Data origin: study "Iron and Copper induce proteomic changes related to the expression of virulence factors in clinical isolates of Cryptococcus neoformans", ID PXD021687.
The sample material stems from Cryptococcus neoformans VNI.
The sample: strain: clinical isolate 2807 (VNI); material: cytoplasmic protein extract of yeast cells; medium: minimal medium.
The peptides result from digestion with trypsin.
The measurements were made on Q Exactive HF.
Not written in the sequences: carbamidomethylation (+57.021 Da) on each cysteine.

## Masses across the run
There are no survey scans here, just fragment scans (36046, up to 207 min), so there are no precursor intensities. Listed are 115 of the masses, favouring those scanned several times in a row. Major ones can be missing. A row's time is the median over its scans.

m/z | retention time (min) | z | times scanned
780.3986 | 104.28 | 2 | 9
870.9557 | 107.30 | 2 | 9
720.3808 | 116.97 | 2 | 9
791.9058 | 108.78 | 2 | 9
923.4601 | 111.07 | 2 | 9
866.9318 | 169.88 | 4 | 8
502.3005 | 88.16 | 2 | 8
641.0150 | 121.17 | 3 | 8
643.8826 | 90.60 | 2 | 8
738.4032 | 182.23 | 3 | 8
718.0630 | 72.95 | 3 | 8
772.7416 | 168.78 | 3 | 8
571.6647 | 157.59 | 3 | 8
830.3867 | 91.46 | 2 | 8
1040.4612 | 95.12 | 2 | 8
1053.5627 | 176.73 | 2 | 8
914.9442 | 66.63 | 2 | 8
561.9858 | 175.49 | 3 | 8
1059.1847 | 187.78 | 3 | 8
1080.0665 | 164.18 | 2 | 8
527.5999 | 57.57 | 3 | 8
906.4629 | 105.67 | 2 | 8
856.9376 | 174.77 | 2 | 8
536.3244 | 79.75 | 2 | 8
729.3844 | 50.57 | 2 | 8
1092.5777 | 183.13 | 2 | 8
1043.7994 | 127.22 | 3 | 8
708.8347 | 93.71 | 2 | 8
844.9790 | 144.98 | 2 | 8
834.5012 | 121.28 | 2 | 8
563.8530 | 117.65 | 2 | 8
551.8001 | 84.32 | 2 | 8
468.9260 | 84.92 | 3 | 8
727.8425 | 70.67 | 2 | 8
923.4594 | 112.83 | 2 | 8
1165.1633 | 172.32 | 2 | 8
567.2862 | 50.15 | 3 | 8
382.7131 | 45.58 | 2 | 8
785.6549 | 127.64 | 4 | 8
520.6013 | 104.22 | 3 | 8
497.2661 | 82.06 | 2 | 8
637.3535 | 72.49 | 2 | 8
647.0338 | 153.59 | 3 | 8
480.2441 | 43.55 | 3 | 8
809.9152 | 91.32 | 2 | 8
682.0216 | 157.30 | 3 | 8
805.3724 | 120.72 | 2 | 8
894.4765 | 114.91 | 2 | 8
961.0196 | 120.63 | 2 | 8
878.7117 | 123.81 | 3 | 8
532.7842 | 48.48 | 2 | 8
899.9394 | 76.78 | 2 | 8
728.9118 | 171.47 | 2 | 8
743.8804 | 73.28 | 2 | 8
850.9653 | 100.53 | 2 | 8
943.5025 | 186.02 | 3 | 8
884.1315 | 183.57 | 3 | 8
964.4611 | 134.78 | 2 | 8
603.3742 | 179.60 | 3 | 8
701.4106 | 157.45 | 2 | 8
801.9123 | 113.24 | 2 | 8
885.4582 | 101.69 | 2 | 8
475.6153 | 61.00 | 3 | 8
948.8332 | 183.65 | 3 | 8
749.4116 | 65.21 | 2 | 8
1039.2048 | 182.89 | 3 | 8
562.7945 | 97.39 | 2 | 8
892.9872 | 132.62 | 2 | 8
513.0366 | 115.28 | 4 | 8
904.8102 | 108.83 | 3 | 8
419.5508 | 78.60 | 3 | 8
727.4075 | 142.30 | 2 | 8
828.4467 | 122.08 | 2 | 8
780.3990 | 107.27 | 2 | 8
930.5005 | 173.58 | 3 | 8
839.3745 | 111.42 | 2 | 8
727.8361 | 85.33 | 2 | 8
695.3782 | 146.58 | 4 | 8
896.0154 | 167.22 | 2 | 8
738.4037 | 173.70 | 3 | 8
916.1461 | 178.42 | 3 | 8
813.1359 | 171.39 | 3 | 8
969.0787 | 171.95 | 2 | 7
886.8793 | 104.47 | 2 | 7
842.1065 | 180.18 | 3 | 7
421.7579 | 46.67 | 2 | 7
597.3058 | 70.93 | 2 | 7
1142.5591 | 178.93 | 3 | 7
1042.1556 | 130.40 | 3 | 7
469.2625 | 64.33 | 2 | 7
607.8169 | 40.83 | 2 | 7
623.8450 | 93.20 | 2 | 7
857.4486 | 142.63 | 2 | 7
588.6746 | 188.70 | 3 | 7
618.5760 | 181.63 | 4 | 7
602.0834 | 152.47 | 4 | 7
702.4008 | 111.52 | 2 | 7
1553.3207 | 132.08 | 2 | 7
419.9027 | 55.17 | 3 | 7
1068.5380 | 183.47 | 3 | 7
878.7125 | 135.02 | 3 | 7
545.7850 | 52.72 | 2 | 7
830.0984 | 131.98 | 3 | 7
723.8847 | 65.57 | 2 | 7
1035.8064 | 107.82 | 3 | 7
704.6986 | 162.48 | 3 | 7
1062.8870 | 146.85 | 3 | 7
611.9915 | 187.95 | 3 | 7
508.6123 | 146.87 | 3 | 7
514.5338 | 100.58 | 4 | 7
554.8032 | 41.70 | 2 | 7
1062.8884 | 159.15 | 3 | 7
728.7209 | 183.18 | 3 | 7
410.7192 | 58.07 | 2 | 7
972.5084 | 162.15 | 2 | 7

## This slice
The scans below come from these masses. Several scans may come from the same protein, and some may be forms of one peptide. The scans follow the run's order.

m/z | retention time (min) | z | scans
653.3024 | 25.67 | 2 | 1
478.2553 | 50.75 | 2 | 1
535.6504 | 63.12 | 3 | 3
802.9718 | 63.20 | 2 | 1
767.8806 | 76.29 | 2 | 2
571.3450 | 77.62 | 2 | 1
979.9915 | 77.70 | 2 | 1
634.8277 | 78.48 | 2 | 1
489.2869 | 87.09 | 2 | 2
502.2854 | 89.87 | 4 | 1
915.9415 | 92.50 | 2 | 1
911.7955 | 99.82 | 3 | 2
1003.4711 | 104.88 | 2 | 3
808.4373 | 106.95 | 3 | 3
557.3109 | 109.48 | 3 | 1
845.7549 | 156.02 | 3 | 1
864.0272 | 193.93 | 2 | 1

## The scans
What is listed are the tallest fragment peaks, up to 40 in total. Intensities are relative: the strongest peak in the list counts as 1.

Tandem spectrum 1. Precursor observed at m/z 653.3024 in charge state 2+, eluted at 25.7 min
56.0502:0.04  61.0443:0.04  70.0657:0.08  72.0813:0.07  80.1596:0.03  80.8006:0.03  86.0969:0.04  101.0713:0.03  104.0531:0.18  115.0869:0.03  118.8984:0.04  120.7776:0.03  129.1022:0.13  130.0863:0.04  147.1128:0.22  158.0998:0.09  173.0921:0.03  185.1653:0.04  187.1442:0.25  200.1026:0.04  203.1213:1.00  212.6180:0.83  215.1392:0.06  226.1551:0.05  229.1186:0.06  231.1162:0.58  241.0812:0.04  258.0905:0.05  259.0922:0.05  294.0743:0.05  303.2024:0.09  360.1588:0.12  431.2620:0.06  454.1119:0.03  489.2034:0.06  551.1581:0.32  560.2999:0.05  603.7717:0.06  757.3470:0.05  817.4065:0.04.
Candidate: MVEEQEEQGVK
Match confidence: 99%
From: deoxyhypusine synthase (CNAG_04822, J9VT38)
Fragment ions:
56.0502:0.04[unassigned]  61.0443:0.04[unassigned]  70.0657:0.08[unassigned]  72.0813:0.07[immonium V]  80.1596:0.03[unassigned]  80.8006:0.03[unassigned]  86.0969:0.04[unassigned]  101.0713:0.03[immonium Q]  104.0531:0.18[immonium M]  115.0869:0.03[unassigned]  118.8984:0.04[unassigned]  120.7776:0.03[unassigned]  129.1022:0.13[y1-H2O]  130.0863:0.04[y1-NH3]  147.1128:0.22[y1]  158.0998:0.09[unassigned]  173.0921:0.03[unassigned]  185.1653:0.04[unassigned]  187.1442:0.25[unassigned]  200.1026:0.04[unassigned]  203.1213:1.00[a2]  212.6180:0.83[unassigned]  215.1392:0.06[unassigned]  226.1551:0.05[unassigned]  229.1186:0.06[internal VE]  231.1162:0.58[b2]  241.0812:0.04[internal EE-H2O]  258.0905:0.05[unassigned]  259.0922:0.05[internal EE]  294.0743:0.05[unassigned]  303.2024:0.09[y3]  360.1588:0.12[b3]  431.2620:0.06[y4]  454.1119:0.03[unassigned]  489.2034:0.06[b4]  551.1581:0.32[unassigned]  560.2999:0.05[y5]  603.7717:0.06[unassigned]  757.3470:0.05[unassigned]  817.4065:0.04[y7].

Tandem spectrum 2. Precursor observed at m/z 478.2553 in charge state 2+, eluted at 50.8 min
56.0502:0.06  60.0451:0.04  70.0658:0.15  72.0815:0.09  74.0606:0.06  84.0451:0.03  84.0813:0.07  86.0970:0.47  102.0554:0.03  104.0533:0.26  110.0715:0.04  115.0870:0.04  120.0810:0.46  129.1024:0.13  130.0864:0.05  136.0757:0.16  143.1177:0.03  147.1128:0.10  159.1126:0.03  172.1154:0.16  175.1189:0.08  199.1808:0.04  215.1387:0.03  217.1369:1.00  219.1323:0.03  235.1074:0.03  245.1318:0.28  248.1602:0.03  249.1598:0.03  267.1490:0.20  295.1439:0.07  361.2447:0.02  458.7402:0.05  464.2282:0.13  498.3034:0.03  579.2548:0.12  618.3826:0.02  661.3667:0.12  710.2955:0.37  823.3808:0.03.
Candidate: FFYHLTK
Match confidence: 99%
From: Sulfide:quinone oxidoreductase, mitochondrial (CNAG_01981, J9W230)
Fragment ions:
56.0502:0.06[unassigned]  60.0451:0.04[unassigned]  70.0658:0.15[unassigned]  72.0815:0.09[unassigned]  74.0606:0.06[immonium T]  84.0451:0.03[unassigned]  84.0813:0.07[immonium K-NH3]  86.0970:0.47[immonium L/I]  102.0554:0.03[unassigned]  104.0533:0.26[unassigned]  110.0715:0.04[immonium H]  115.0870:0.04[unassigned]  120.0810:0.46[immonium F]  129.1024:0.13[y1-H2O]  130.0864:0.05[y1-NH3]  136.0757:0.16[immonium Y]  143.1177:0.03[unassigned]  147.1128:0.10[y1]  159.1126:0.03[unassigned]  172.1154:0.16[unassigned]  175.1189:0.08[unassigned]  199.1808:0.04[unassigned]  215.1387:0.03[unassigned]  217.1369:1.00[unassigned]  219.1323:0.03[unassigned]  235.1074:0.03[unassigned]  245.1318:0.28[unassigned]  248.1602:0.03[y2]  249.1598:0.03[unassigned]  267.1490:0.20[a2]  295.1439:0.07[b2]  361.2447:0.02[y3]  458.7402:0.05[unassigned]  464.2282:0.13[unassigned]  498.3034:0.03[y4]  579.2548:0.12[unassigned]  618.3826:0.02[unassigned]  661.3667:0.12[y5]  710.2955:0.37[unassigned]  823.3808:0.03[unassigned].
Apparently also in the isolation window: MIMDSAMR (2+, m/z 477.71): y1 175.1189, b2 245.1318, y4 464.2282, y5 579.2548, y6 710.2955, y7 823.3808

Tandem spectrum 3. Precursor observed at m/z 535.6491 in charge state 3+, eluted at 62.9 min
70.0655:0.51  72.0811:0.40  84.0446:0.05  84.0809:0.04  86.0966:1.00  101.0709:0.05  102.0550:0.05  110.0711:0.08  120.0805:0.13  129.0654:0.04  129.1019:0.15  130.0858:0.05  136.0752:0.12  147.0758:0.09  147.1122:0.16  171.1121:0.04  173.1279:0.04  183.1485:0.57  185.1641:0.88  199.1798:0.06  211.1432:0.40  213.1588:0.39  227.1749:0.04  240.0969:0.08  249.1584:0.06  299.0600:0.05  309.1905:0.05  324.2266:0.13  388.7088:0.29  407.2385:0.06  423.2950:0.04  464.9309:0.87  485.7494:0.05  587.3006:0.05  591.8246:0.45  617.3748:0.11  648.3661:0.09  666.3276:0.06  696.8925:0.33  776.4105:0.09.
Candidate: LVPILVGHPSASTSVK
Match confidence: 90%
From: Protein MEMO1 (CNAG_02444, J9VUM6)
Fragment ions:
70.0655:0.51[immonium P]  72.0811:0.40[immonium V]  84.0446:0.05[unassigned]  84.0809:0.04[immonium K-NH3]  86.0966:1.00[immonium L/I]  101.0709:0.05[unassigned]  102.0550:0.05[unassigned]  110.0711:0.08[immonium H]  120.0805:0.13[unassigned]  129.0654:0.04[unassigned]  129.1019:0.15[y1-H2O]  130.0858:0.05[y1-NH3]  136.0752:0.12[unassigned]  147.0758:0.09[unassigned]  147.1122:0.16[y1]  171.1121:0.04[unassigned]  173.1279:0.04[unassigned]  183.1485:0.57[internal PI-CO]  185.1641:0.88[a2]  199.1798:0.06[internal IL-CO]  211.1432:0.40[internal PI]  213.1588:0.39[b2]  227.1749:0.04[internal IL]  240.0969:0.08[unassigned]  249.1584:0.06[unassigned]  299.0600:0.05[unassigned]  309.1905:0.05[unassigned]  324.2266:0.13[internal PIL]  388.7088:0.29[y8++]  407.2385:0.06[internal LVGH]  423.2950:0.04[b4]  464.9309:0.87[y14+++]  485.7494:0.05[y10++]  587.3006:0.05[unassigned]  591.8246:0.45[y12++]  617.3748:0.11[internal PILVGH]  648.3661:0.09[y13++]  666.3276:0.06[unassigned]  696.8925:0.33[y14++]  776.4105:0.09[y8].

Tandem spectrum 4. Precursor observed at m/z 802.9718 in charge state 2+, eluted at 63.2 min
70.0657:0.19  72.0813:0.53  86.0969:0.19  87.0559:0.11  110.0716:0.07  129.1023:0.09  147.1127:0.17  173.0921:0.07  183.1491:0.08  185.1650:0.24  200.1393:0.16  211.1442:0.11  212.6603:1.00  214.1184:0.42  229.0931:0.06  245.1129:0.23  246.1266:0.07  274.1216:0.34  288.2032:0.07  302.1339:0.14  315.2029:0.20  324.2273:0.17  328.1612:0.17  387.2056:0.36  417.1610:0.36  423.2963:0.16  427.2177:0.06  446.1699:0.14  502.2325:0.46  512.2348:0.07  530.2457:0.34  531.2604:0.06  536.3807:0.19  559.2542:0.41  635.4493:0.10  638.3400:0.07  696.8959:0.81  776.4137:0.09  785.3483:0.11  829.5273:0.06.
The same neutral mass as scan 3, in a different charge state and at about the same time. Recurring here: that scan's b4, y1, y8 and y14++.
Candidate: LVPILVGHPSASTSVK
Match confidence: 90%
From: Protein MEMO1 (CNAG_02444, J9VUM6)
Fragment ions:
70.0657:0.19[immonium P]  72.0813:0.53[immonium V]  86.0969:0.19[immonium L/I]  87.0559:0.11[unassigned]  110.0716:0.07[immonium H]  129.1023:0.09[y1-H2O]  147.1127:0.17[y1]  173.0921:0.07[unassigned]  183.1491:0.08[unassigned]  185.1650:0.24[a2]  200.1393:0.16[unassigned]  211.1442:0.11[unassigned]  212.6603:1.00[unassigned]  214.1184:0.42[unassigned]  229.0931:0.06[unassigned]  245.1129:0.23[unassigned]  246.1266:0.07[unassigned]  274.1216:0.34[unassigned]  288.2032:0.07[unassigned]  302.1339:0.14[unassigned]  315.2029:0.20[y3-H2O]  324.2273:0.17[internal PIL]  328.1612:0.17[unassigned]  387.2056:0.36[unassigned]  417.1610:0.36[unassigned]  423.2963:0.16[b4]  427.2177:0.06[unassigned]  446.1699:0.14[unassigned]  502.2325:0.46[unassigned]  512.2348:0.07[unassigned]  530.2457:0.34[unassigned]  531.2604:0.06[unassigned]  536.3807:0.19[b5]  559.2542:0.41[unassigned]  635.4493:0.10[b6]  638.3400:0.07[unassigned]  696.8959:0.81[y14++]  776.4137:0.09[y8]  785.3483:0.11[unassigned]  829.5273:0.06[b8].

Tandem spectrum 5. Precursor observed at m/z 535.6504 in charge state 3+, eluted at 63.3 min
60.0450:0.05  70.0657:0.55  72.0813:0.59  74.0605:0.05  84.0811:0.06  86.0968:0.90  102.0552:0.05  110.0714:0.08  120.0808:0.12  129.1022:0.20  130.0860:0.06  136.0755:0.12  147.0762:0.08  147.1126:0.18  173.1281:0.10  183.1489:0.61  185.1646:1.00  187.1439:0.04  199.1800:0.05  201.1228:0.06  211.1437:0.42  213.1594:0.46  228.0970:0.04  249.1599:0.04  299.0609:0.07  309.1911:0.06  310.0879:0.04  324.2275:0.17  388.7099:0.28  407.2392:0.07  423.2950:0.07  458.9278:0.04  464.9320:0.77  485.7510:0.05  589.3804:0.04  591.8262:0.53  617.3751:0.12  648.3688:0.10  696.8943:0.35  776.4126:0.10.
The same neutral mass as scan 4, at another charge and at about the same time. Recurring here: scan 4's b4, y1, y8 and y14++.
Candidate: LVPILVGHPSASTSVK
Match confidence: 90%
From: Protein MEMO1 (CNAG_02444, J9VUM6)
Fragment ions:
60.0450:0.05[immonium S]  70.0657:0.55[immonium P]  72.0813:0.59[immonium V]  74.0605:0.05[y1++]  84.0811:0.06[immonium K-NH3]  86.0968:0.90[immonium L/I]  102.0552:0.05[unassigned]  110.0714:0.08[immonium H]  120.0808:0.12[unassigned]  129.1022:0.20[y1-H2O]  130.0860:0.06[y1-NH3]  136.0755:0.12[unassigned]  147.0762:0.08[unassigned]  147.1126:0.18[y1]  173.1281:0.10[unassigned]  183.1489:0.61[internal PI-CO]  185.1646:1.00[a2]  187.1439:0.04[unassigned]  199.1800:0.05[unassigned]  201.1228:0.06[unassigned]  211.1437:0.42[internal PI]  213.1594:0.46[b2]  228.0970:0.04[unassigned]  249.1599:0.04[unassigned]  299.0609:0.07[unassigned]  309.1911:0.06[unassigned]  310.0879:0.04[unassigned]  324.2275:0.17[internal PIL]  388.7099:0.28[y8++]  407.2392:0.07[internal LVGH]  423.2950:0.07[b4]  458.9278:0.04[unassigned]  464.9320:0.77[y14+++]  485.7510:0.05[y10++]  589.3804:0.04[unassigned]  591.8262:0.53[y12++]  617.3751:0.12[internal PILVGH]  648.3688:0.10[y13++]  696.8943:0.35[y14++]  776.4126:0.10[y8].

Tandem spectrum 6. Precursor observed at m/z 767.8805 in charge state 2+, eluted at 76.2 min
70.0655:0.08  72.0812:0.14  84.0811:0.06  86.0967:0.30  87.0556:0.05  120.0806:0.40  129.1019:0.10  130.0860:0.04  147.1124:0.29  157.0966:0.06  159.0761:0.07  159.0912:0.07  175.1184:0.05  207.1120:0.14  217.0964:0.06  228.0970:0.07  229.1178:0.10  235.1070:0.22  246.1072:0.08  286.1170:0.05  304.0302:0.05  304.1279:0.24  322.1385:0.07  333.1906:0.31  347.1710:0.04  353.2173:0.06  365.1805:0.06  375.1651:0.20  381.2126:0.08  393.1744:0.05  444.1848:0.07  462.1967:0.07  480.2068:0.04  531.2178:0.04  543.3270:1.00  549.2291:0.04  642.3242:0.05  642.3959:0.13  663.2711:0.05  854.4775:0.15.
Candidate: FSSASSNPDVPIWK
Match confidence: 99%
From: Protein MEMO1 (CNAG_02444, J9VUM6)
Fragment ions:
70.0655:0.08[immonium P]  72.0812:0.14[immonium V]  84.0811:0.06[immonium K-NH3]  86.0967:0.30[immonium L/I]  87.0556:0.05[immonium N]  120.0806:0.40[immonium F]  129.1019:0.10[y1-H2O]  130.0860:0.04[y1-NH3]  147.1124:0.29[y1]  157.0966:0.06[unassigned]  159.0761:0.07[internal SA]  159.0912:0.07[immonium W]  175.1184:0.05[unassigned]  207.1120:0.14[a2]  217.0964:0.06[b2-H2O]  228.0970:0.07[internal SSA-H2O]  229.1178:0.10[unassigned]  235.1070:0.22[b2]  246.1072:0.08[internal SSA]  286.1170:0.05[unassigned]  304.0302:0.05[unassigned]  304.1279:0.24[b3-H2O]  322.1385:0.07[b3]  333.1906:0.31[y2]  347.1710:0.04[unassigned]  353.2173:0.06[unassigned]  365.1805:0.06[a4]  375.1651:0.20[b4-H2O]  381.2126:0.08[unassigned]  393.1744:0.05[b4]  444.1848:0.07[unassigned]  462.1967:0.07[b5-H2O]  480.2068:0.04[b5]  531.2178:0.04[unassigned]  543.3270:1.00[y4]  549.2291:0.04[b6-H2O]  642.3242:0.05[unassigned]  642.3959:0.13[y5]  663.2711:0.05[b7-H2O]  854.4775:0.15[y7].

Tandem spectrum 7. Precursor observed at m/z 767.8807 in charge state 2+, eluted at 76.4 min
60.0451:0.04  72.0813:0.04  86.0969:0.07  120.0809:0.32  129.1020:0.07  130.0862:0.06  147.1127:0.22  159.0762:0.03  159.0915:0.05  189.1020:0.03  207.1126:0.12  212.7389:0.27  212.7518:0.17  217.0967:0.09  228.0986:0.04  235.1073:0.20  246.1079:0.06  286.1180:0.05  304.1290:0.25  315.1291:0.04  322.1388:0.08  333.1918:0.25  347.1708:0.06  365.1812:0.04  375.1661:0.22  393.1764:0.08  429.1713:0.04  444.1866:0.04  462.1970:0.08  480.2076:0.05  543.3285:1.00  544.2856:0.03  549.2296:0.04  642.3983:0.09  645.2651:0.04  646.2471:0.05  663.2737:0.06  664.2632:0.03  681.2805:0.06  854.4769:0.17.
The same precursor as scan 6 and at about the same time. The peaks in common include that scan's b3, b4, b5, y1, y2, y4, y5 and y7.
Candidate: FSSASSNPDVPIWK
Match confidence: 99%
From: Protein MEMO1 (CNAG_02444, J9VUM6)
Fragment ions:
60.0451:0.04[immonium S]  72.0813:0.04[immonium V]  86.0969:0.07[immonium L/I]  120.0809:0.32[immonium F]  129.1020:0.07[y1-H2O]  130.0862:0.06[y1-NH3]  147.1127:0.22[y1]  159.0762:0.03[internal SA]  159.0915:0.05[immonium W]  189.1020:0.03[unassigned]  207.1126:0.12[a2]  212.7389:0.27[unassigned]  212.7518:0.17[unassigned]  217.0967:0.09[b2-H2O]  228.0986:0.04[internal SSA-H2O]  235.1073:0.20[b2]  246.1079:0.06[internal SSA]  286.1180:0.05[unassigned]  304.1290:0.25[b3-H2O]  315.1291:0.04[unassigned]  322.1388:0.08[b3]  333.1918:0.25[y2]  347.1708:0.06[unassigned]  365.1812:0.04[a4]  375.1661:0.22[b4-H2O]  393.1764:0.08[b4]  429.1713:0.04[unassigned]  444.1866:0.04[unassigned]  462.1970:0.08[b5-H2O]  480.2076:0.05[b5]  543.3285:1.00[y4]  544.2856:0.03[unassigned]  549.2296:0.04[b6-H2O]  642.3983:0.09[y5]  645.2651:0.04[unassigned]  646.2471:0.05[unassigned]  663.2737:0.06[b7-H2O]  664.2632:0.03[b7-NH3]  681.2805:0.06[b7]  854.4769:0.17[y7].

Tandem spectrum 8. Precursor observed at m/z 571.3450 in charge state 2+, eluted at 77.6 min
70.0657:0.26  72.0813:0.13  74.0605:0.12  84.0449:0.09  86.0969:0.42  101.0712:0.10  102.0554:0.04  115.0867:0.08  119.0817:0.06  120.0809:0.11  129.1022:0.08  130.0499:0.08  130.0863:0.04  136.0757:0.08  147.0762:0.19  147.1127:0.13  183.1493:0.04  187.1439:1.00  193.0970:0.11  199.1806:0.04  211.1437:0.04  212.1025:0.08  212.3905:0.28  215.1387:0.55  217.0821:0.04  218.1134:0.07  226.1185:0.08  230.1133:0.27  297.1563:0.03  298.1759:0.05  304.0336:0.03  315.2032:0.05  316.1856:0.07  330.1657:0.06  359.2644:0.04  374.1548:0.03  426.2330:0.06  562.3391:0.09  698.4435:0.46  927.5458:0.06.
Candidate: TLTQPLELVK
Match confidence: 99%
From: Protein MEMO1 (CNAG_02444, J9VUM6)
Fragment ions:
70.0657:0.26[immonium P]  72.0813:0.13[immonium V]  74.0605:0.12[a1]  84.0449:0.09[immonium E-H2O]  86.0969:0.42[immonium L/I]  101.0712:0.10[immonium Q]  102.0554:0.04[immonium E]  115.0867:0.08[unassigned]  119.0817:0.06[unassigned]  120.0809:0.11[unassigned]  129.1022:0.08[y1-H2O]  130.0499:0.08[unassigned]  130.0863:0.04[y1-NH3]  136.0757:0.08[unassigned]  147.0762:0.19[unassigned]  147.1127:0.13[y1]  183.1493:0.04[internal PL-CO]  187.1439:1.00[a2]  193.0970:0.11[unassigned]  199.1806:0.04[unassigned]  211.1437:0.04[internal PL]  212.1025:0.08[internal TQ-H2O]  212.3905:0.28[unassigned]  215.1387:0.55[b2]  217.0821:0.04[unassigned]  218.1134:0.07[unassigned]  226.1185:0.08[internal QP]  230.1133:0.27[internal TQ]  297.1563:0.03[unassigned]  298.1759:0.05[b3-H2O]  304.0336:0.03[unassigned]  315.2032:0.05[unassigned]  316.1856:0.07[b3]  330.1657:0.06[unassigned]  359.2644:0.04[y3]  374.1548:0.03[unassigned]  426.2330:0.06[b4-H2O]  562.3391:0.09[precursor-H2O++]  698.4435:0.46[y6]  927.5458:0.06[y8].

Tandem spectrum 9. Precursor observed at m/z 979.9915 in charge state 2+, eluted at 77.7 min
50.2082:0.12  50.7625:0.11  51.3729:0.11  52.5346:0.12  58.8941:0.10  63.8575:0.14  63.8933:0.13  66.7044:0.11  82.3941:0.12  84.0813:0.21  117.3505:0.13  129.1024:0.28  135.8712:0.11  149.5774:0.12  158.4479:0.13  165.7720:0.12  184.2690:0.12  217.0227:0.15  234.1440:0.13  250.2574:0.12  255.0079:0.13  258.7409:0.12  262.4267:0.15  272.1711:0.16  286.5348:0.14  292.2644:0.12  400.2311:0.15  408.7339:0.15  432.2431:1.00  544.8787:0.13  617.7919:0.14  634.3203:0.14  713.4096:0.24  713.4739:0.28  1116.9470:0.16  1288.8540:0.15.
Candidate: KYENVFSLGDSSSLPTSK
Match confidence: 60%
From: Sulfide:quinone oxidoreductase, mitochondrial (CNAG_01981, J9W230), if the peptide is right
Fragment ions:
50.2082:0.12[unassigned]  50.7625:0.11[unassigned]  51.3729:0.11[unassigned]  52.5346:0.12[unassigned]  58.8941:0.10[unassigned]  63.8575:0.14[unassigned]  63.8933:0.13[unassigned]  66.7044:0.11[unassigned]  82.3941:0.12[unassigned]  84.0813:0.21[immonium K-NH3]  117.3505:0.13[unassigned]  129.1024:0.28[y1-H2O]  135.8712:0.11[unassigned]  149.5774:0.12[unassigned]  158.4479:0.13[unassigned]  165.7720:0.12[unassigned]  184.2690:0.12[unassigned]  217.0227:0.15[unassigned]  234.1440:0.13[y2]  250.2574:0.12[unassigned]  255.0079:0.13[unassigned]  258.7409:0.12[unassigned]  262.4267:0.15[unassigned]  272.1711:0.16[unassigned]  286.5348:0.14[unassigned]  292.2644:0.12[unassigned]  400.2311:0.15[unassigned]  408.7339:0.15[unassigned]  432.2431:1.00[y4]  544.8787:0.13[unassigned]  617.7919:0.14[unassigned]  634.3203:0.14[b5]  713.4096:0.24[unassigned]  713.4739:0.28[unassigned]  1116.9470:0.16[unassigned]  1288.8540:0.15[unassigned].

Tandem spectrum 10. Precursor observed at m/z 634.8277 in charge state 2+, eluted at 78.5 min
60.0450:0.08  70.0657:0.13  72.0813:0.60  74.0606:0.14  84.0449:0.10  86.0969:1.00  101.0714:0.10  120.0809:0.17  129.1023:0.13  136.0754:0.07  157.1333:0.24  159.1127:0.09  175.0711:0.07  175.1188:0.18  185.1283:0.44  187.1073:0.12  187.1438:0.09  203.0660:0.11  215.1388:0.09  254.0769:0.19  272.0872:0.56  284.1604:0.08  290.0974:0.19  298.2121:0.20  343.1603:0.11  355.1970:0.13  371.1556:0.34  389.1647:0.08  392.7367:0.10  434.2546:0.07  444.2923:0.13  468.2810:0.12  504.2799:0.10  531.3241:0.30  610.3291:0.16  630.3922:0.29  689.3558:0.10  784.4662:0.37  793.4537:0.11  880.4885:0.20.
Candidate: DSSVSYVSGVLR
Match confidence: 99%
From: Protein MEMO1 (CNAG_02444, J9VUM6)
Fragment ions:
60.0450:0.08[immonium S]  70.0657:0.13[unassigned]  72.0813:0.60[immonium V]  74.0606:0.14[unassigned]  84.0449:0.10[unassigned]  86.0969:1.00[immonium L/I]  101.0714:0.10[unassigned]  120.0809:0.17[unassigned]  129.1023:0.13[unassigned]  136.0754:0.07[immonium Y]  157.1333:0.24[unassigned]  159.1127:0.09[internal SV-CO]  175.0711:0.07[a2]  175.1188:0.18[y1]  185.1283:0.44[unassigned]  187.1073:0.12[internal SV]  187.1438:0.09[unassigned]  203.0660:0.11[b2]  215.1388:0.09[unassigned]  254.0769:0.19[unassigned]  272.0872:0.56[b3-H2O]  284.1604:0.08[unassigned]  290.0974:0.19[b3]  298.2121:0.20[unassigned]  343.1603:0.11[unassigned]  355.1970:0.13[unassigned]  371.1556:0.34[b4-H2O]  389.1647:0.08[b4]  392.7367:0.10[unassigned]  434.2546:0.07[unassigned]  444.2923:0.13[y4]  468.2810:0.12[unassigned]  504.2799:0.10[unassigned]  531.3241:0.30[y5]  610.3291:0.16[unassigned]  630.3922:0.29[y6]  689.3558:0.10[unassigned]  784.4662:0.37[unassigned]  793.4537:0.11[y7]  880.4885:0.20[y8].

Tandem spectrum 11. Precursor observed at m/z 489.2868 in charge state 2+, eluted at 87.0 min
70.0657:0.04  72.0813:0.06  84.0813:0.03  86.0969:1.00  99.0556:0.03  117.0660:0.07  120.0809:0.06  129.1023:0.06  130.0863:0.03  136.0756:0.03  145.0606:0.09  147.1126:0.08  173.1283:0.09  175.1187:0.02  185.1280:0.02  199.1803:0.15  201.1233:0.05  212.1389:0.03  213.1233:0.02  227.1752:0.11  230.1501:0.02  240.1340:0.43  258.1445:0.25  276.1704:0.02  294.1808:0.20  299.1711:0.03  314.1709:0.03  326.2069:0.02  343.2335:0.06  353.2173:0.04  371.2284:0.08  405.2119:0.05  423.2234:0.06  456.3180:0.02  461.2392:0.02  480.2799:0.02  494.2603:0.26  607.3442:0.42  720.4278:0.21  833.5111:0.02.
Candidate: GSLLLAEFK
Match confidence: 99%
From: Sulfide:quinone oxidoreductase, mitochondrial (CNAG_01981, J9W230)
Fragment ions:
70.0657:0.04[unassigned]  72.0813:0.06[unassigned]  84.0813:0.03[immonium K-NH3]  86.0969:1.00[immonium L/I]  99.0556:0.03[unassigned]  117.0660:0.07[a2]  120.0809:0.06[immonium F]  129.1023:0.06[y1-H2O]  130.0863:0.03[y1-NH3]  136.0756:0.03[unassigned]  145.0606:0.09[b2]  147.1126:0.08[y1]  173.1283:0.09[internal SL-CO]  175.1187:0.02[unassigned]  185.1280:0.02[internal LA]  199.1803:0.15[internal LL-CO]  201.1233:0.05[internal SL]  212.1389:0.03[unassigned]  213.1233:0.02[unassigned]  227.1752:0.11[internal LL]  230.1501:0.02[a3]  240.1340:0.43[b3-H2O]  258.1445:0.25[b3]  276.1704:0.02[y2-H2O]  294.1808:0.20[y2]  299.1711:0.03[unassigned]  314.1709:0.03[internal LAE]  326.2069:0.02[unassigned]  343.2335:0.06[a4]  353.2173:0.04[b4-H2O]  371.2284:0.08[b4]  405.2119:0.05[y3-H2O]  423.2234:0.06[y3]  456.3180:0.02[unassigned]  461.2392:0.02[internal LAEF]  480.2799:0.02[precursor-H2O++]  494.2603:0.26[y4]  607.3442:0.42[y5]  720.4278:0.21[y6]  833.5111:0.02[y7].

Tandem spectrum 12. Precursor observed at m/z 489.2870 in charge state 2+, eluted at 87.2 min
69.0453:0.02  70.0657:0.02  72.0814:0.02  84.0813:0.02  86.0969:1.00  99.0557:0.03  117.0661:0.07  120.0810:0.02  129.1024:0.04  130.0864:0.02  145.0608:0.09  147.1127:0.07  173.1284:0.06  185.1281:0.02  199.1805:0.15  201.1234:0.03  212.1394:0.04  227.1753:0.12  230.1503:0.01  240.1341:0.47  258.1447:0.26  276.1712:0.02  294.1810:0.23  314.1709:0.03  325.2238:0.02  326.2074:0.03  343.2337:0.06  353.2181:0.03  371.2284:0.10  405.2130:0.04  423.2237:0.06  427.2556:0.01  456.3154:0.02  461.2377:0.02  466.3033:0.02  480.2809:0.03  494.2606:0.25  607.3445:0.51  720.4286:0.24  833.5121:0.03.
The same precursor as scan 11 and at about the same time. Shared peaks include that scan's b4, y1, y2, y3, y4, y5, y6 and y7.
Candidate: GSLLLAEFK
Match confidence: 99%
From: Sulfide:quinone oxidoreductase, mitochondrial (CNAG_01981, J9W230)
Fragment ions:
69.0453:0.02[unassigned]  70.0657:0.02[unassigned]  72.0814:0.02[unassigned]  84.0813:0.02[immonium K-NH3]  86.0969:1.00[immonium L/I]  99.0557:0.03[unassigned]  117.0661:0.07[a2]  120.0810:0.02[immonium F]  129.1024:0.04[y1-H2O]  130.0864:0.02[y1-NH3]  145.0608:0.09[b2]  147.1127:0.07[y1]  173.1284:0.06[internal SL-CO]  185.1281:0.02[internal LA]  199.1805:0.15[internal LL-CO]  201.1234:0.03[internal SL]  212.1394:0.04[unassigned]  227.1753:0.12[internal LL]  230.1503:0.01[a3]  240.1341:0.47[b3-H2O]  258.1447:0.26[b3]  276.1712:0.02[y2-H2O]  294.1810:0.23[y2]  314.1709:0.03[internal LAE]  325.2238:0.02[unassigned]  326.2074:0.03[unassigned]  343.2337:0.06[a4]  353.2181:0.03[b4-H2O]  371.2284:0.10[b4]  405.2130:0.04[y3-H2O]  423.2237:0.06[y3]  427.2556:0.01[internal LLAE]  456.3154:0.02[unassigned]  461.2377:0.02[internal LAEF]  466.3033:0.02[b5-H2O]  480.2809:0.03[precursor-H2O++]  494.2606:0.25[y4]  607.3445:0.51[y5]  720.4286:0.24[y6]  833.5121:0.03[y7].

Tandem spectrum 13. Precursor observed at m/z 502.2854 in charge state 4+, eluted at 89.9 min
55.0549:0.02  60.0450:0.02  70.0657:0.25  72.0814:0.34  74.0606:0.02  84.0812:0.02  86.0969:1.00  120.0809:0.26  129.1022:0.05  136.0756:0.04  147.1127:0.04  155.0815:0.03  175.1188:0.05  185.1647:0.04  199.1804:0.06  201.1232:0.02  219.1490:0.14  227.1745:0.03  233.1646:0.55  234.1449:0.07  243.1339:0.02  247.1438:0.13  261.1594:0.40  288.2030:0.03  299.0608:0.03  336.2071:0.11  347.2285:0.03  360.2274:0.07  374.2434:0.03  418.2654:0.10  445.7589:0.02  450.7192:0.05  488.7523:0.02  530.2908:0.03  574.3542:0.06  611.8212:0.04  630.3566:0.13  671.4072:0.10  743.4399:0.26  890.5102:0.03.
Candidate: VFLLGPSHHAYLPGVALSK
Match confidence: 99%
From: Protein MEMO1 (CNAG_02444, J9VUM6)
Fragment ions:
55.0549:0.02[unassigned]  60.0450:0.02[immonium S]  70.0657:0.25[immonium P]  72.0814:0.34[immonium V]  74.0606:0.02[y1++]  84.0812:0.02[immonium K-NH3]  86.0969:1.00[immonium L/I]  120.0809:0.26[immonium F]  129.1022:0.05[y1-H2O]  136.0756:0.04[immonium Y]  147.1127:0.04[y1]  155.0815:0.03[internal GP]  175.1188:0.05[unassigned]  185.1647:0.04[unassigned]  199.1804:0.06[internal LL-CO]  201.1232:0.02[y4-NH3++]  219.1490:0.14[a2]  227.1745:0.03[internal LL]  233.1646:0.55[unassigned]  234.1449:0.07[y2]  243.1339:0.02[unassigned]  247.1438:0.13[b2]  261.1594:0.40[unassigned]  288.2030:0.03[unassigned]  299.0608:0.03[unassigned]  336.2071:0.11[y7++]  347.2285:0.03[y3]  360.2274:0.07[b3]  374.2434:0.03[unassigned]  418.2654:0.10[y4]  445.7589:0.02[unassigned]  450.7192:0.05[unassigned]  488.7523:0.02[unassigned]  530.2908:0.03[b10++]  574.3542:0.06[y6]  611.8212:0.04[b11++]  630.3566:0.13[unassigned]  671.4072:0.10[y7]  743.4399:0.26[unassigned]  890.5102:0.03[unassigned].
Apparently also in the isolation window: IFLENVIR (2+, m/z 502.30): y1 175.1188, b2 261.1594, y2 288.2030, b3 374.2434, y5 630.3566, y6 743.4399, y7 890.5102

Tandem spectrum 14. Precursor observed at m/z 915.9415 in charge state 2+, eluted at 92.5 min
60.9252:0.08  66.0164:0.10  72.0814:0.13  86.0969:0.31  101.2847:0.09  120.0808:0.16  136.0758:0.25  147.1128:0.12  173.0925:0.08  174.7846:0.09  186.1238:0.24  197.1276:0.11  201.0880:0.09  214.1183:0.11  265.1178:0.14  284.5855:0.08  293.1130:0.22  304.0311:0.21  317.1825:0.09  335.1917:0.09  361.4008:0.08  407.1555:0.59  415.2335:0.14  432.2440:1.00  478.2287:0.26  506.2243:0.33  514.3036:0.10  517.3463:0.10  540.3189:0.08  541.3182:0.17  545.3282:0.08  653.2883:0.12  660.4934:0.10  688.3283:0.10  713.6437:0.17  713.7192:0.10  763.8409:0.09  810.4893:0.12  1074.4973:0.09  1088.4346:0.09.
Candidate: YENVFSLGDSSSLPTSK
Match confidence: 99%
From: Sulfide:quinone oxidoreductase, mitochondrial (CNAG_01981, J9W230)
Fragment ions:
60.9252:0.08[unassigned]  66.0164:0.10[unassigned]  72.0814:0.13[immonium V]  86.0969:0.31[immonium L/I]  101.2847:0.09[unassigned]  120.0808:0.16[immonium F]  136.0758:0.25[immonium Y]  147.1128:0.12[y1]  173.0925:0.08[unassigned]  174.7846:0.09[unassigned]  186.1238:0.24[internal NV-CO]  197.1276:0.11[unassigned]  201.0880:0.09[unassigned]  214.1183:0.11[internal NV]  265.1178:0.14[a2]  284.5855:0.08[unassigned]  293.1130:0.22[b2]  304.0311:0.21[unassigned]  317.1825:0.09[y3-H2O]  335.1917:0.09[y3]  361.4008:0.08[unassigned]  407.1555:0.59[b3]  415.2335:0.14[unassigned]  432.2440:1.00[y4]  478.2287:0.26[a4]  506.2243:0.33[b4]  514.3036:0.10[unassigned]  517.3463:0.10[unassigned]  540.3189:0.08[unassigned]  541.3182:0.17[unassigned]  545.3282:0.08[y5]  653.2883:0.12[b5]  660.4934:0.10[unassigned]  688.3283:0.10[unassigned]  713.6437:0.17[unassigned]  713.7192:0.10[unassigned]  763.8409:0.09[unassigned]  810.4893:0.12[unassigned]  1074.4973:0.09[unassigned]  1088.4346:0.09[unassigned].

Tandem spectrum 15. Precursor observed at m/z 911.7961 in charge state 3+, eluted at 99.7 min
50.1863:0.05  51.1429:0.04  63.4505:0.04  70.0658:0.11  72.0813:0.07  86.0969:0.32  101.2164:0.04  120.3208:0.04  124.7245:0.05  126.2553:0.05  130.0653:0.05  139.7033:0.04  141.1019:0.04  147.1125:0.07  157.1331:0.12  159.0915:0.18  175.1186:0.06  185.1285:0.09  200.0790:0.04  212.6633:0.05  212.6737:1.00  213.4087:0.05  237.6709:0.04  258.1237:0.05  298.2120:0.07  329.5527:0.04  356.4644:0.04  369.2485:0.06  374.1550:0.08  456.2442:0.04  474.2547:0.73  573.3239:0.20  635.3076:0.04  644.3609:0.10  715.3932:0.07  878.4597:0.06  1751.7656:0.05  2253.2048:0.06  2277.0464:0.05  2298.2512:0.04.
Candidate: AIIAPHAGYSYSGPAAAWAYAAVPTEK
Match confidence: 90%
From: Protein MEMO1 (CNAG_02444, J9VUM6)
Fragment ions:
50.1863:0.05[unassigned]  51.1429:0.04[unassigned]  63.4505:0.04[unassigned]  70.0658:0.11[immonium P]  72.0813:0.07[immonium V]  86.0969:0.32[immonium L/I]  101.2164:0.04[unassigned]  120.3208:0.04[unassigned]  124.7245:0.05[unassigned]  126.2553:0.05[unassigned]  130.0653:0.05[unassigned]  139.7033:0.04[unassigned]  141.1019:0.04[unassigned]  147.1125:0.07[y1]  157.1331:0.12[a2]  159.0915:0.18[immonium W]  175.1186:0.06[unassigned]  185.1285:0.09[b2]  200.0790:0.04[unassigned]  212.6633:0.05[unassigned]  212.6737:1.00[unassigned]  213.4087:0.05[unassigned]  237.6709:0.04[unassigned]  258.1237:0.05[internal AW]  298.2120:0.07[b3]  329.5527:0.04[unassigned]  356.4644:0.04[unassigned]  369.2485:0.06[b4]  374.1550:0.08[unassigned]  456.2442:0.04[y4-H2O]  474.2547:0.73[y4]  573.3239:0.20[y5]  635.3076:0.04[unassigned]  644.3609:0.10[y6]  715.3932:0.07[y7]  878.4597:0.06[y8]  1751.7656:0.05[unassigned]  2253.2048:0.06[unassigned]  2277.0464:0.05[unassigned]  2298.2512:0.04[unassigned].

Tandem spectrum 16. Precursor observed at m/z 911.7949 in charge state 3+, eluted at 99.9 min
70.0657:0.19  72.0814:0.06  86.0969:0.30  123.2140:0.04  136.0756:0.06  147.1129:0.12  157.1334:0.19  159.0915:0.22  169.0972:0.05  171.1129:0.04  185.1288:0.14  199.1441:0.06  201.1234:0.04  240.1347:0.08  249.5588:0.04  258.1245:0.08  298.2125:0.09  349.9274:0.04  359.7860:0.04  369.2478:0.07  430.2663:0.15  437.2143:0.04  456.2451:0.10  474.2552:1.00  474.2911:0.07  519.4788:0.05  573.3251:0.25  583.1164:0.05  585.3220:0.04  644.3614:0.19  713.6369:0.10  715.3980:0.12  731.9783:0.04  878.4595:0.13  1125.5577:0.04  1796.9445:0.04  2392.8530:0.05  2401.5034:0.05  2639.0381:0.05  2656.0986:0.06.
The same precursor as scan 15 and at about the same time. Shared peaks include scan 15's b3, b4, y1, y4, y5, y6, y7 and y8.
Candidate: AIIAPHAGYSYSGPAAAWAYAAVPTEK
Match confidence: 90%
From: Protein MEMO1 (CNAG_02444, J9VUM6)
Fragment ions:
70.0657:0.19[immonium P]  72.0814:0.06[immonium V]  86.0969:0.30[immonium L/I]  123.2140:0.04[unassigned]  136.0756:0.06[immonium Y]  147.1129:0.12[y1]  157.1334:0.19[a2]  159.0915:0.22[immonium W]  169.0972:0.05[internal AP]  171.1129:0.04[internal AV]  185.1288:0.14[b2]  199.1441:0.06[unassigned]  201.1234:0.04[unassigned]  240.1347:0.08[internal PAA]  249.5588:0.04[unassigned]  258.1245:0.08[internal AW]  298.2125:0.09[b3]  349.9274:0.04[unassigned]  359.7860:0.04[unassigned]  369.2478:0.07[b4]  430.2663:0.15[unassigned]  437.2143:0.04[unassigned]  456.2451:0.10[y4-H2O]  474.2552:1.00[y4]  474.2911:0.07[unassigned]  519.4788:0.05[unassigned]  573.3251:0.25[y5]  583.1164:0.05[unassigned]  585.3220:0.04[unassigned]  644.3614:0.19[y6]  713.6369:0.10[unassigned]  715.3980:0.12[y7]  731.9783:0.04[unassigned]  878.4595:0.13[y8]  1125.5577:0.04[unassigned]  1796.9445:0.04[unassigned]  2392.8530:0.05[unassigned]  2401.5034:0.05[unassigned]  2639.0381:0.05[unassigned]  2656.0986:0.06[unassigned].

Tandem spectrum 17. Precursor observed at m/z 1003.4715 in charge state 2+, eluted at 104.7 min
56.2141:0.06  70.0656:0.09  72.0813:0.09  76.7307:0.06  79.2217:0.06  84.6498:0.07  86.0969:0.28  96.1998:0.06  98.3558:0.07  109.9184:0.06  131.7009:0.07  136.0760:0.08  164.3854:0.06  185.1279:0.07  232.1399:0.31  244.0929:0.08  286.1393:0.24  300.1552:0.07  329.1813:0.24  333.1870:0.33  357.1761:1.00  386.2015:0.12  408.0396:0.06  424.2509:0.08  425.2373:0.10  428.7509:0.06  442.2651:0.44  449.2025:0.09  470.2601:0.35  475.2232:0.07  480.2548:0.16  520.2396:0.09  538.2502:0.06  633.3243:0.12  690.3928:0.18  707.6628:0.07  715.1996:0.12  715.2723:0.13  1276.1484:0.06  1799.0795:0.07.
Candidate: IGDAIYDGYTSCPLFTGR
Match confidence: 90%
From: Sulfide:quinone oxidoreductase, mitochondrial (CNAG_01981, J9W230)
Fragment ions:
56.2141:0.06[unassigned]  70.0656:0.09[immonium P]  72.0813:0.09[unassigned]  76.7307:0.06[unassigned]  79.2217:0.06[unassigned]  84.6498:0.07[unassigned]  86.0969:0.28[immonium L/I]  96.1998:0.06[unassigned]  98.3558:0.07[unassigned]  109.9184:0.06[unassigned]  131.7009:0.07[unassigned]  136.0760:0.08[immonium Y]  164.3854:0.06[unassigned]  185.1279:0.07[internal AI]  232.1399:0.31[y2]  244.0929:0.08[internal GDA]  286.1393:0.24[b3]  300.1552:0.07[internal DAI]  329.1813:0.24[a4]  333.1870:0.33[y3]  357.1761:1.00[b4]  386.2015:0.12[unassigned]  408.0396:0.06[unassigned]  424.2509:0.08[unassigned]  425.2373:0.10[unassigned]  428.7509:0.06[unassigned]  442.2651:0.44[a5]  449.2025:0.09[internal IYDG]  470.2601:0.35[b5]  475.2232:0.07[unassigned]  480.2548:0.16[y4]  520.2396:0.09[unassigned]  538.2502:0.06[unassigned]  633.3243:0.12[b6]  690.3928:0.18[y6]  707.6628:0.07[unassigned]  715.1996:0.12[unassigned]  715.2723:0.13[unassigned]  1276.1484:0.06[unassigned]  1799.0795:0.07[unassigned].

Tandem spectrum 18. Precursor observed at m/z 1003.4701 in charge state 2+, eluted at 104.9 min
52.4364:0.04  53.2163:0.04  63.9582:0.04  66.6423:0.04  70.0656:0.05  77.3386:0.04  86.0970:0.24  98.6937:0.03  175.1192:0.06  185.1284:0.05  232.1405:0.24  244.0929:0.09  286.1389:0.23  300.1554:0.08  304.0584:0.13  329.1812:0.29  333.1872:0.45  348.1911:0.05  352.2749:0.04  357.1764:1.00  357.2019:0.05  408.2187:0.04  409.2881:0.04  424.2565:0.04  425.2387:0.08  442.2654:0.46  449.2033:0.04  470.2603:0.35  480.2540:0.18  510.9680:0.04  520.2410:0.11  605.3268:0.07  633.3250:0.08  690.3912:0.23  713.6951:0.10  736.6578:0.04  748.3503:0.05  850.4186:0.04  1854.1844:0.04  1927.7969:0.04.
The same precursor as scan 17 and at about the same time. Recurring here: that scan's b3, b4, b5, b6, y2, y3, y4 and y6.
Candidate: IGDAIYDGYTSCPLFTGR
Match confidence: 99%
From: Sulfide:quinone oxidoreductase, mitochondrial (CNAG_01981, J9W230)
Fragment ions:
52.4364:0.04[unassigned]  53.2163:0.04[unassigned]  63.9582:0.04[unassigned]  66.6423:0.04[unassigned]  70.0656:0.05[immonium P]  77.3386:0.04[unassigned]  86.0970:0.24[immonium L/I]  98.6937:0.03[unassigned]  175.1192:0.06[y1]  185.1284:0.05[internal AI]  232.1405:0.24[y2]  244.0929:0.09[internal GDA]  286.1389:0.23[b3]  300.1554:0.08[internal DAI]  304.0584:0.13[unassigned]  329.1812:0.29[a4]  333.1872:0.45[y3]  348.1911:0.05[internal AIY]  352.2749:0.04[unassigned]  357.1764:1.00[b4]  357.2019:0.05[unassigned]  408.2187:0.04[unassigned]  409.2881:0.04[unassigned]  424.2565:0.04[unassigned]  425.2387:0.08[unassigned]  442.2654:0.46[a5]  449.2033:0.04[internal IYDG]  470.2603:0.35[b5]  480.2540:0.18[y4]  510.9680:0.04[unassigned]  520.2410:0.11[unassigned]  605.3268:0.07[a6]  633.3250:0.08[b6]  690.3912:0.23[y6]  713.6951:0.10[unassigned]  736.6578:0.04[unassigned]  748.3503:0.05[b7]  850.4186:0.04[y7]  1854.1844:0.04[unassigned]  1927.7969:0.04[unassigned].

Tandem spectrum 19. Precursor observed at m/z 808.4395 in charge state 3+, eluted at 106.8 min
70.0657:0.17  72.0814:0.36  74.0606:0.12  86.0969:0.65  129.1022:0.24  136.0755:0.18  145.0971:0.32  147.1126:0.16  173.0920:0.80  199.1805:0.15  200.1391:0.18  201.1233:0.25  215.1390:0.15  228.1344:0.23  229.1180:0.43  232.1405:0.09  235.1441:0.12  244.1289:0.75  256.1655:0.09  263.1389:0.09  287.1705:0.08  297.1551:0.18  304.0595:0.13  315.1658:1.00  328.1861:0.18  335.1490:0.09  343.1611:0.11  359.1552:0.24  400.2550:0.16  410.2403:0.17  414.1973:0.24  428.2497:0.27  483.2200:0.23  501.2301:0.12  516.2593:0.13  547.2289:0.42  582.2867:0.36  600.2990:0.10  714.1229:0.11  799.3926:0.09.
Candidate: TAAAITGQSPVLTHNLVALMETGK
Match confidence: 60%
From: Sulfide:quinone oxidoreductase, mitochondrial (CNAG_01981, J9W230), if the peptide is right
Fragment ions:
70.0657:0.17[immonium P]  72.0814:0.36[immonium V]  74.0606:0.12[y1++]  86.0969:0.65[immonium L/I]  129.1022:0.24[y1-H2O]  136.0755:0.18[unassigned]  145.0971:0.32[a2]  147.1126:0.16[y1]  173.0920:0.80[b2]  199.1805:0.15[unassigned]  200.1391:0.18[internal NL-CO]  201.1233:0.25[unassigned]  215.1390:0.15[internal IT]  228.1344:0.23[internal NL]  229.1180:0.43[unassigned]  232.1405:0.09[unassigned]  235.1441:0.12[unassigned]  244.1289:0.75[b3]  256.1655:0.09[internal AAI]  263.1389:0.09[unassigned]  287.1705:0.08[y3-H2O]  297.1551:0.18[b4-H2O]  304.0595:0.13[unassigned]  315.1658:1.00[b4]  328.1861:0.18[unassigned]  335.1490:0.09[unassigned]  343.1611:0.11[unassigned]  359.1552:0.24[unassigned]  400.2550:0.16[a5]  410.2403:0.17[b5-H2O]  414.1973:0.24[unassigned]  428.2497:0.27[b5]  483.2200:0.23[unassigned]  501.2301:0.12[unassigned]  516.2593:0.13[unassigned]  547.2289:0.42[unassigned]  582.2867:0.36[unassigned]  600.2990:0.10[unassigned]  714.1229:0.11[unassigned]  799.3926:0.09[unassigned].

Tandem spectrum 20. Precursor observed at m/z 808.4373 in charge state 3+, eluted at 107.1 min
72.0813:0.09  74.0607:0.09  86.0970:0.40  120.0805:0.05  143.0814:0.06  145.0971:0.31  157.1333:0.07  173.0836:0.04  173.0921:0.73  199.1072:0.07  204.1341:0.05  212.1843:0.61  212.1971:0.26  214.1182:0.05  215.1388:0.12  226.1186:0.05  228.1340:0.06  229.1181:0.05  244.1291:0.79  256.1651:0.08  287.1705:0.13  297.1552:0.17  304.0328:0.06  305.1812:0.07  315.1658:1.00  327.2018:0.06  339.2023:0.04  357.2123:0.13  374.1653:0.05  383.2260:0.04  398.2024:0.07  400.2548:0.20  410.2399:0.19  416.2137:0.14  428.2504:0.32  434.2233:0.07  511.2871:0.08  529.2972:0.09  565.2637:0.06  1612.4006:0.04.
Candidate: TAAAITGQSPVLTHNLVALMETGK
Match confidence: 90%
From: Sulfide:quinone oxidoreductase, mitochondrial (CNAG_01981, J9W230)
Fragment ions:
72.0813:0.09[immonium V]  74.0607:0.09[y1++]  86.0970:0.40[immonium L/I]  120.0805:0.05[unassigned]  143.0814:0.06[internal AA]  145.0971:0.31[a2]  157.1333:0.07[unassigned]  173.0836:0.04[unassigned]  173.0921:0.73[b2]  199.1072:0.07[unassigned]  204.1341:0.05[y2]  212.1843:0.61[unassigned]  212.1971:0.26[unassigned]  214.1182:0.05[internal AAA]  215.1388:0.12[internal IT]  226.1186:0.05[b3-H2O]  228.1340:0.06[internal NL]  229.1181:0.05[unassigned]  244.1291:0.79[b3]  256.1651:0.08[internal AAI]  287.1705:0.13[y3-H2O]  297.1552:0.17[b4-H2O]  304.0328:0.06[unassigned]  305.1812:0.07[y3]  315.1658:1.00[b4]  327.2018:0.06[internal NLV]  339.2023:0.04[unassigned]  357.2123:0.13[internal AAIT]  374.1653:0.05[internal TGQS]  383.2260:0.04[unassigned]  398.2024:0.07[unassigned]  400.2548:0.20[a5]  410.2399:0.19[b5-H2O]  416.2137:0.14[y4-H2O]  428.2504:0.32[b5]  434.2233:0.07[y4]  511.2871:0.08[b6-H2O]  529.2972:0.09[b6]  565.2637:0.06[y5]  1612.4006:0.04[unassigned].

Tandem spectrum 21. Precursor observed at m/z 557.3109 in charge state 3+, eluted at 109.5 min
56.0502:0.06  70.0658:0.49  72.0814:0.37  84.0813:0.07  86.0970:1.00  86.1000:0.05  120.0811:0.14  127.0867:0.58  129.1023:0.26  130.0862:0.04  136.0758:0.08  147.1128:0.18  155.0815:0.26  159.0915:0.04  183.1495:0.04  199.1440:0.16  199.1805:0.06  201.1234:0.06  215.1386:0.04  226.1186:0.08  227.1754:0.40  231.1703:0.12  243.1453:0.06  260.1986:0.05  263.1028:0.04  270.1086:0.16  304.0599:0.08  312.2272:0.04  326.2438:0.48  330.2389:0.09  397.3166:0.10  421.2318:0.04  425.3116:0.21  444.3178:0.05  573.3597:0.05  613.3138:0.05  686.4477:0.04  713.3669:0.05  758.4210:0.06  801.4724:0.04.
Candidate: GPDFNKPIDLEALLK
Match confidence: 99%
From: deoxyhypusine synthase (CNAG_04822, J9VT38)
Fragment ions:
56.0502:0.06[unassigned]  70.0658:0.49[immonium P]  72.0814:0.37[unassigned]  84.0813:0.07[immonium K-NH3]  86.0970:1.00[immonium L/I]  86.1000:0.05[unassigned]  120.0811:0.14[immonium F]  127.0867:0.58[a2]  129.1023:0.26[y1-H2O]  130.0862:0.04[y1-NH3]  136.0758:0.08[unassigned]  147.1128:0.18[y1]  155.0815:0.26[b2]  159.0915:0.04[unassigned]  183.1495:0.04[unassigned]  199.1440:0.16[unassigned]  199.1805:0.06[internal LL-CO]  201.1234:0.06[unassigned]  215.1386:0.04[unassigned]  226.1186:0.08[unassigned]  227.1754:0.40[internal LL]  231.1703:0.12[unassigned]  243.1453:0.06[internal NK]  260.1986:0.05[y2]  263.1028:0.04[internal DF]  270.1086:0.16[b3]  304.0599:0.08[unassigned]  312.2272:0.04[unassigned]  326.2438:0.48[unassigned]  330.2389:0.09[unassigned]  397.3166:0.10[unassigned]  421.2318:0.04[unassigned]  425.3116:0.21[unassigned]  444.3178:0.05[y4]  573.3597:0.05[y5]  613.3138:0.05[unassigned]  686.4477:0.04[y6]  713.3669:0.05[unassigned]  758.4210:0.06[y13++]  801.4724:0.04[y7].

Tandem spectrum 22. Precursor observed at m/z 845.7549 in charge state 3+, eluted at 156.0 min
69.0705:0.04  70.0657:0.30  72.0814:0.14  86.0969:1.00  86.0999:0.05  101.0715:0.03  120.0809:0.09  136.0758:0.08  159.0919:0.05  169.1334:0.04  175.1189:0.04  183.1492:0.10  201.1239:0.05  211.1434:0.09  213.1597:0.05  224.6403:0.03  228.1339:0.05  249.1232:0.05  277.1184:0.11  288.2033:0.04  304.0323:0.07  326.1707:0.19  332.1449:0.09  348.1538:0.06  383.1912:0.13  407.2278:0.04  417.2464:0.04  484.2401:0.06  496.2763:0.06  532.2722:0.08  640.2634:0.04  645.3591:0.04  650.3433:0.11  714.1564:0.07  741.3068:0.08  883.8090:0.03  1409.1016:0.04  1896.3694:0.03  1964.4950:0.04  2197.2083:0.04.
Candidate: FEAYETPLGDIPLDIDTIDELR
Match confidence: 90%
From: Protein MEMO1 (CNAG_02444, J9VUM6)
Fragment ions:
69.0705:0.04[unassigned]  70.0657:0.30[immonium P]  72.0814:0.14[unassigned]  86.0969:1.00[immonium L/I]  86.0999:0.05[unassigned]  101.0715:0.03[unassigned]  120.0809:0.09[immonium F]  136.0758:0.08[immonium Y]  159.0919:0.05[unassigned]  169.1334:0.04[unassigned]  175.1189:0.04[y1]  183.1492:0.10[internal PL-CO]  201.1239:0.05[unassigned]  211.1434:0.09[internal PL]  213.1597:0.05[unassigned]  224.6403:0.03[unassigned]  228.1339:0.05[unassigned]  249.1232:0.05[a2]  277.1184:0.11[b2]  288.2033:0.04[y2]  304.0323:0.07[unassigned]  326.1707:0.19[internal DIP]  332.1449:0.09[unassigned]  348.1538:0.06[b3]  383.1912:0.13[internal PLGD]  407.2278:0.04[unassigned]  417.2464:0.04[y3]  484.2401:0.06[unassigned]  496.2763:0.06[internal PLGDI]  532.2722:0.08[y4]  640.2634:0.04[b5]  645.3591:0.04[y5]  650.3433:0.11[y11++]  714.1564:0.07[unassigned]  741.3068:0.08[b6]  883.8090:0.03[unassigned]  1409.1016:0.04[unassigned]  1896.3694:0.03[unassigned]  1964.4950:0.04[unassigned]  2197.2083:0.04[unassigned].

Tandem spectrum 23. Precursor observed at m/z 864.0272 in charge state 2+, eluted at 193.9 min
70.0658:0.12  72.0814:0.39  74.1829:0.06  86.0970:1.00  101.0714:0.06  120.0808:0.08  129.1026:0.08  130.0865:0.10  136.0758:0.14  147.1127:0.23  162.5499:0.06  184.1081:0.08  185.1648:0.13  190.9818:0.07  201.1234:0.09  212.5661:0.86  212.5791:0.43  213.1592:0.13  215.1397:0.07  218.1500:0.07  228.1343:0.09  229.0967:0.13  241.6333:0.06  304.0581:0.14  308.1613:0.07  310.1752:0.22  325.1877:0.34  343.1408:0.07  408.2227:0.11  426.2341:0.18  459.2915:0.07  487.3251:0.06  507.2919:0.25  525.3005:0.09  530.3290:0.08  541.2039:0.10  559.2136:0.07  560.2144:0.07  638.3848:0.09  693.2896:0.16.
Candidate: NPITVLLNLVQLVYK
Match confidence: 90%
From: Protein MEMO1 (CNAG_02444, J9VUM6)
Fragment ions:
70.0658:0.12[immonium P]  72.0814:0.39[immonium V]  74.1829:0.06[unassigned]  86.0970:1.00[immonium L/I]  101.0714:0.06[immonium Q]  120.0808:0.08[unassigned]  129.1026:0.08[y1-H2O]  130.0865:0.10[y1-NH3]  136.0758:0.14[immonium Y]  147.1127:0.23[y1]  162.5499:0.06[unassigned]  184.1081:0.08[a2]  185.1648:0.13[internal VL-CO]  190.9818:0.07[unassigned]  201.1234:0.09[internal TV]  212.5661:0.86[unassigned]  212.5791:0.43[unassigned]  213.1592:0.13[internal VL]  215.1397:0.07[internal IT]  218.1500:0.07[unassigned]  228.1343:0.09[internal LN]  229.0967:0.13[unassigned]  241.6333:0.06[unassigned]  304.0581:0.14[unassigned]  308.1613:0.07[b3-NH3]  310.1752:0.22[y2]  325.1877:0.34[b3]  343.1408:0.07[unassigned]  408.2227:0.11[b4-H2O]  426.2341:0.18[b4]  459.2915:0.07[unassigned]  487.3251:0.06[unassigned]  507.2919:0.25[b5-H2O]  525.3005:0.09[b5]  530.3290:0.08[unassigned]  541.2039:0.10[unassigned]  559.2136:0.07[unassigned]  560.2144:0.07[unassigned]  638.3848:0.09[b6]  693.2896:0.16[unassigned].

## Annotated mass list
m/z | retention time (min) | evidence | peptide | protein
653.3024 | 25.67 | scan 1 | MVEEQEEQGVK | deoxyhypusine synthase (J9VT38)
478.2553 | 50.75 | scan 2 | FFYHLTK | Sulfide:quinone oxidoreductase, mitochondrial (J9W230)
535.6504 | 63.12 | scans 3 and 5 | LVPILVGHPSASTSVK | Protein MEMO1 (J9VUM6)
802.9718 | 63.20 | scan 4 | LVPILVGHPSASTSVK | Protein MEMO1 (J9VUM6)
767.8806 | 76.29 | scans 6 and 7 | FSSASSNPDVPIWK | Protein MEMO1 (J9VUM6)
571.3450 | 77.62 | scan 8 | TLTQPLELVK | Protein MEMO1 (J9VUM6)
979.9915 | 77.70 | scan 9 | KYENVFSLGDSSSLPTSK (uncertain) | Sulfide:quinone oxidoreductase, mitochondrial (J9W230), if the peptide is right
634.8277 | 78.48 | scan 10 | DSSVSYVSGVLR | Protein MEMO1 (J9VUM6)
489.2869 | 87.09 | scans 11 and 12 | GSLLLAEFK | Sulfide:quinone oxidoreductase, mitochondrial (J9W230)
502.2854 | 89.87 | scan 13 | VFLLGPSHHAYLPGVALSK | Protein MEMO1 (J9VUM6)
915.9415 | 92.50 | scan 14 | YENVFSLGDSSSLPTSK | Sulfide:quinone oxidoreductase, mitochondrial (J9W230)
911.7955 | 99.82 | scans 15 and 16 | AIIAPHAGYSYSGPAAAWAYAAVPTEK | Protein MEMO1 (J9VUM6)
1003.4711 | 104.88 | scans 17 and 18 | IGDAIYDGYTSCPLFTGR | Sulfide:quinone oxidoreductase, mitochondrial (J9W230)
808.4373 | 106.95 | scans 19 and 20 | TAAAITGQSPVLTHNLVALMETGK | Sulfide:quinone oxidoreductase, mitochondrial (J9W230)
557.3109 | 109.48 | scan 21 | GPDFNKPIDLEALLK | deoxyhypusine synthase (J9VT38)
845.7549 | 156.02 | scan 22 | FEAYETPLGDIPLDIDTIDELR | Protein MEMO1 (J9VUM6)
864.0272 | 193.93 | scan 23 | NPITVLLNLVQLVYK | Protein MEMO1 (J9VUM6)

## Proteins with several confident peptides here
- Scans 1 and 21: 2 peptides of deoxyhypusine synthase (CNAG_04822, J9VT38). These scans cover residues 25-39 and 165-175 of its 348 residues.
- Scans 2, 11, 12, 14, 17, 18 and 20: 5 peptides of Sulfide:quinone oxidoreductase, mitochondrial (CNAG_01981, J9W230). These scans cover residues 332-399 and 420-426 of its 458 residues. Scans 9 and 19 may belong here too.
- Scans 3, 4, 5, 6, 7, 8, 10, 13, 15, 16, 22 and 23: 8 peptides of Protein MEMO1 (CNAG_02444, J9VUM6). These scans cover residues 49-75, 79-119, 157-172, 230-239, 241-254, 294-308 and 332-343 of its 346 residues.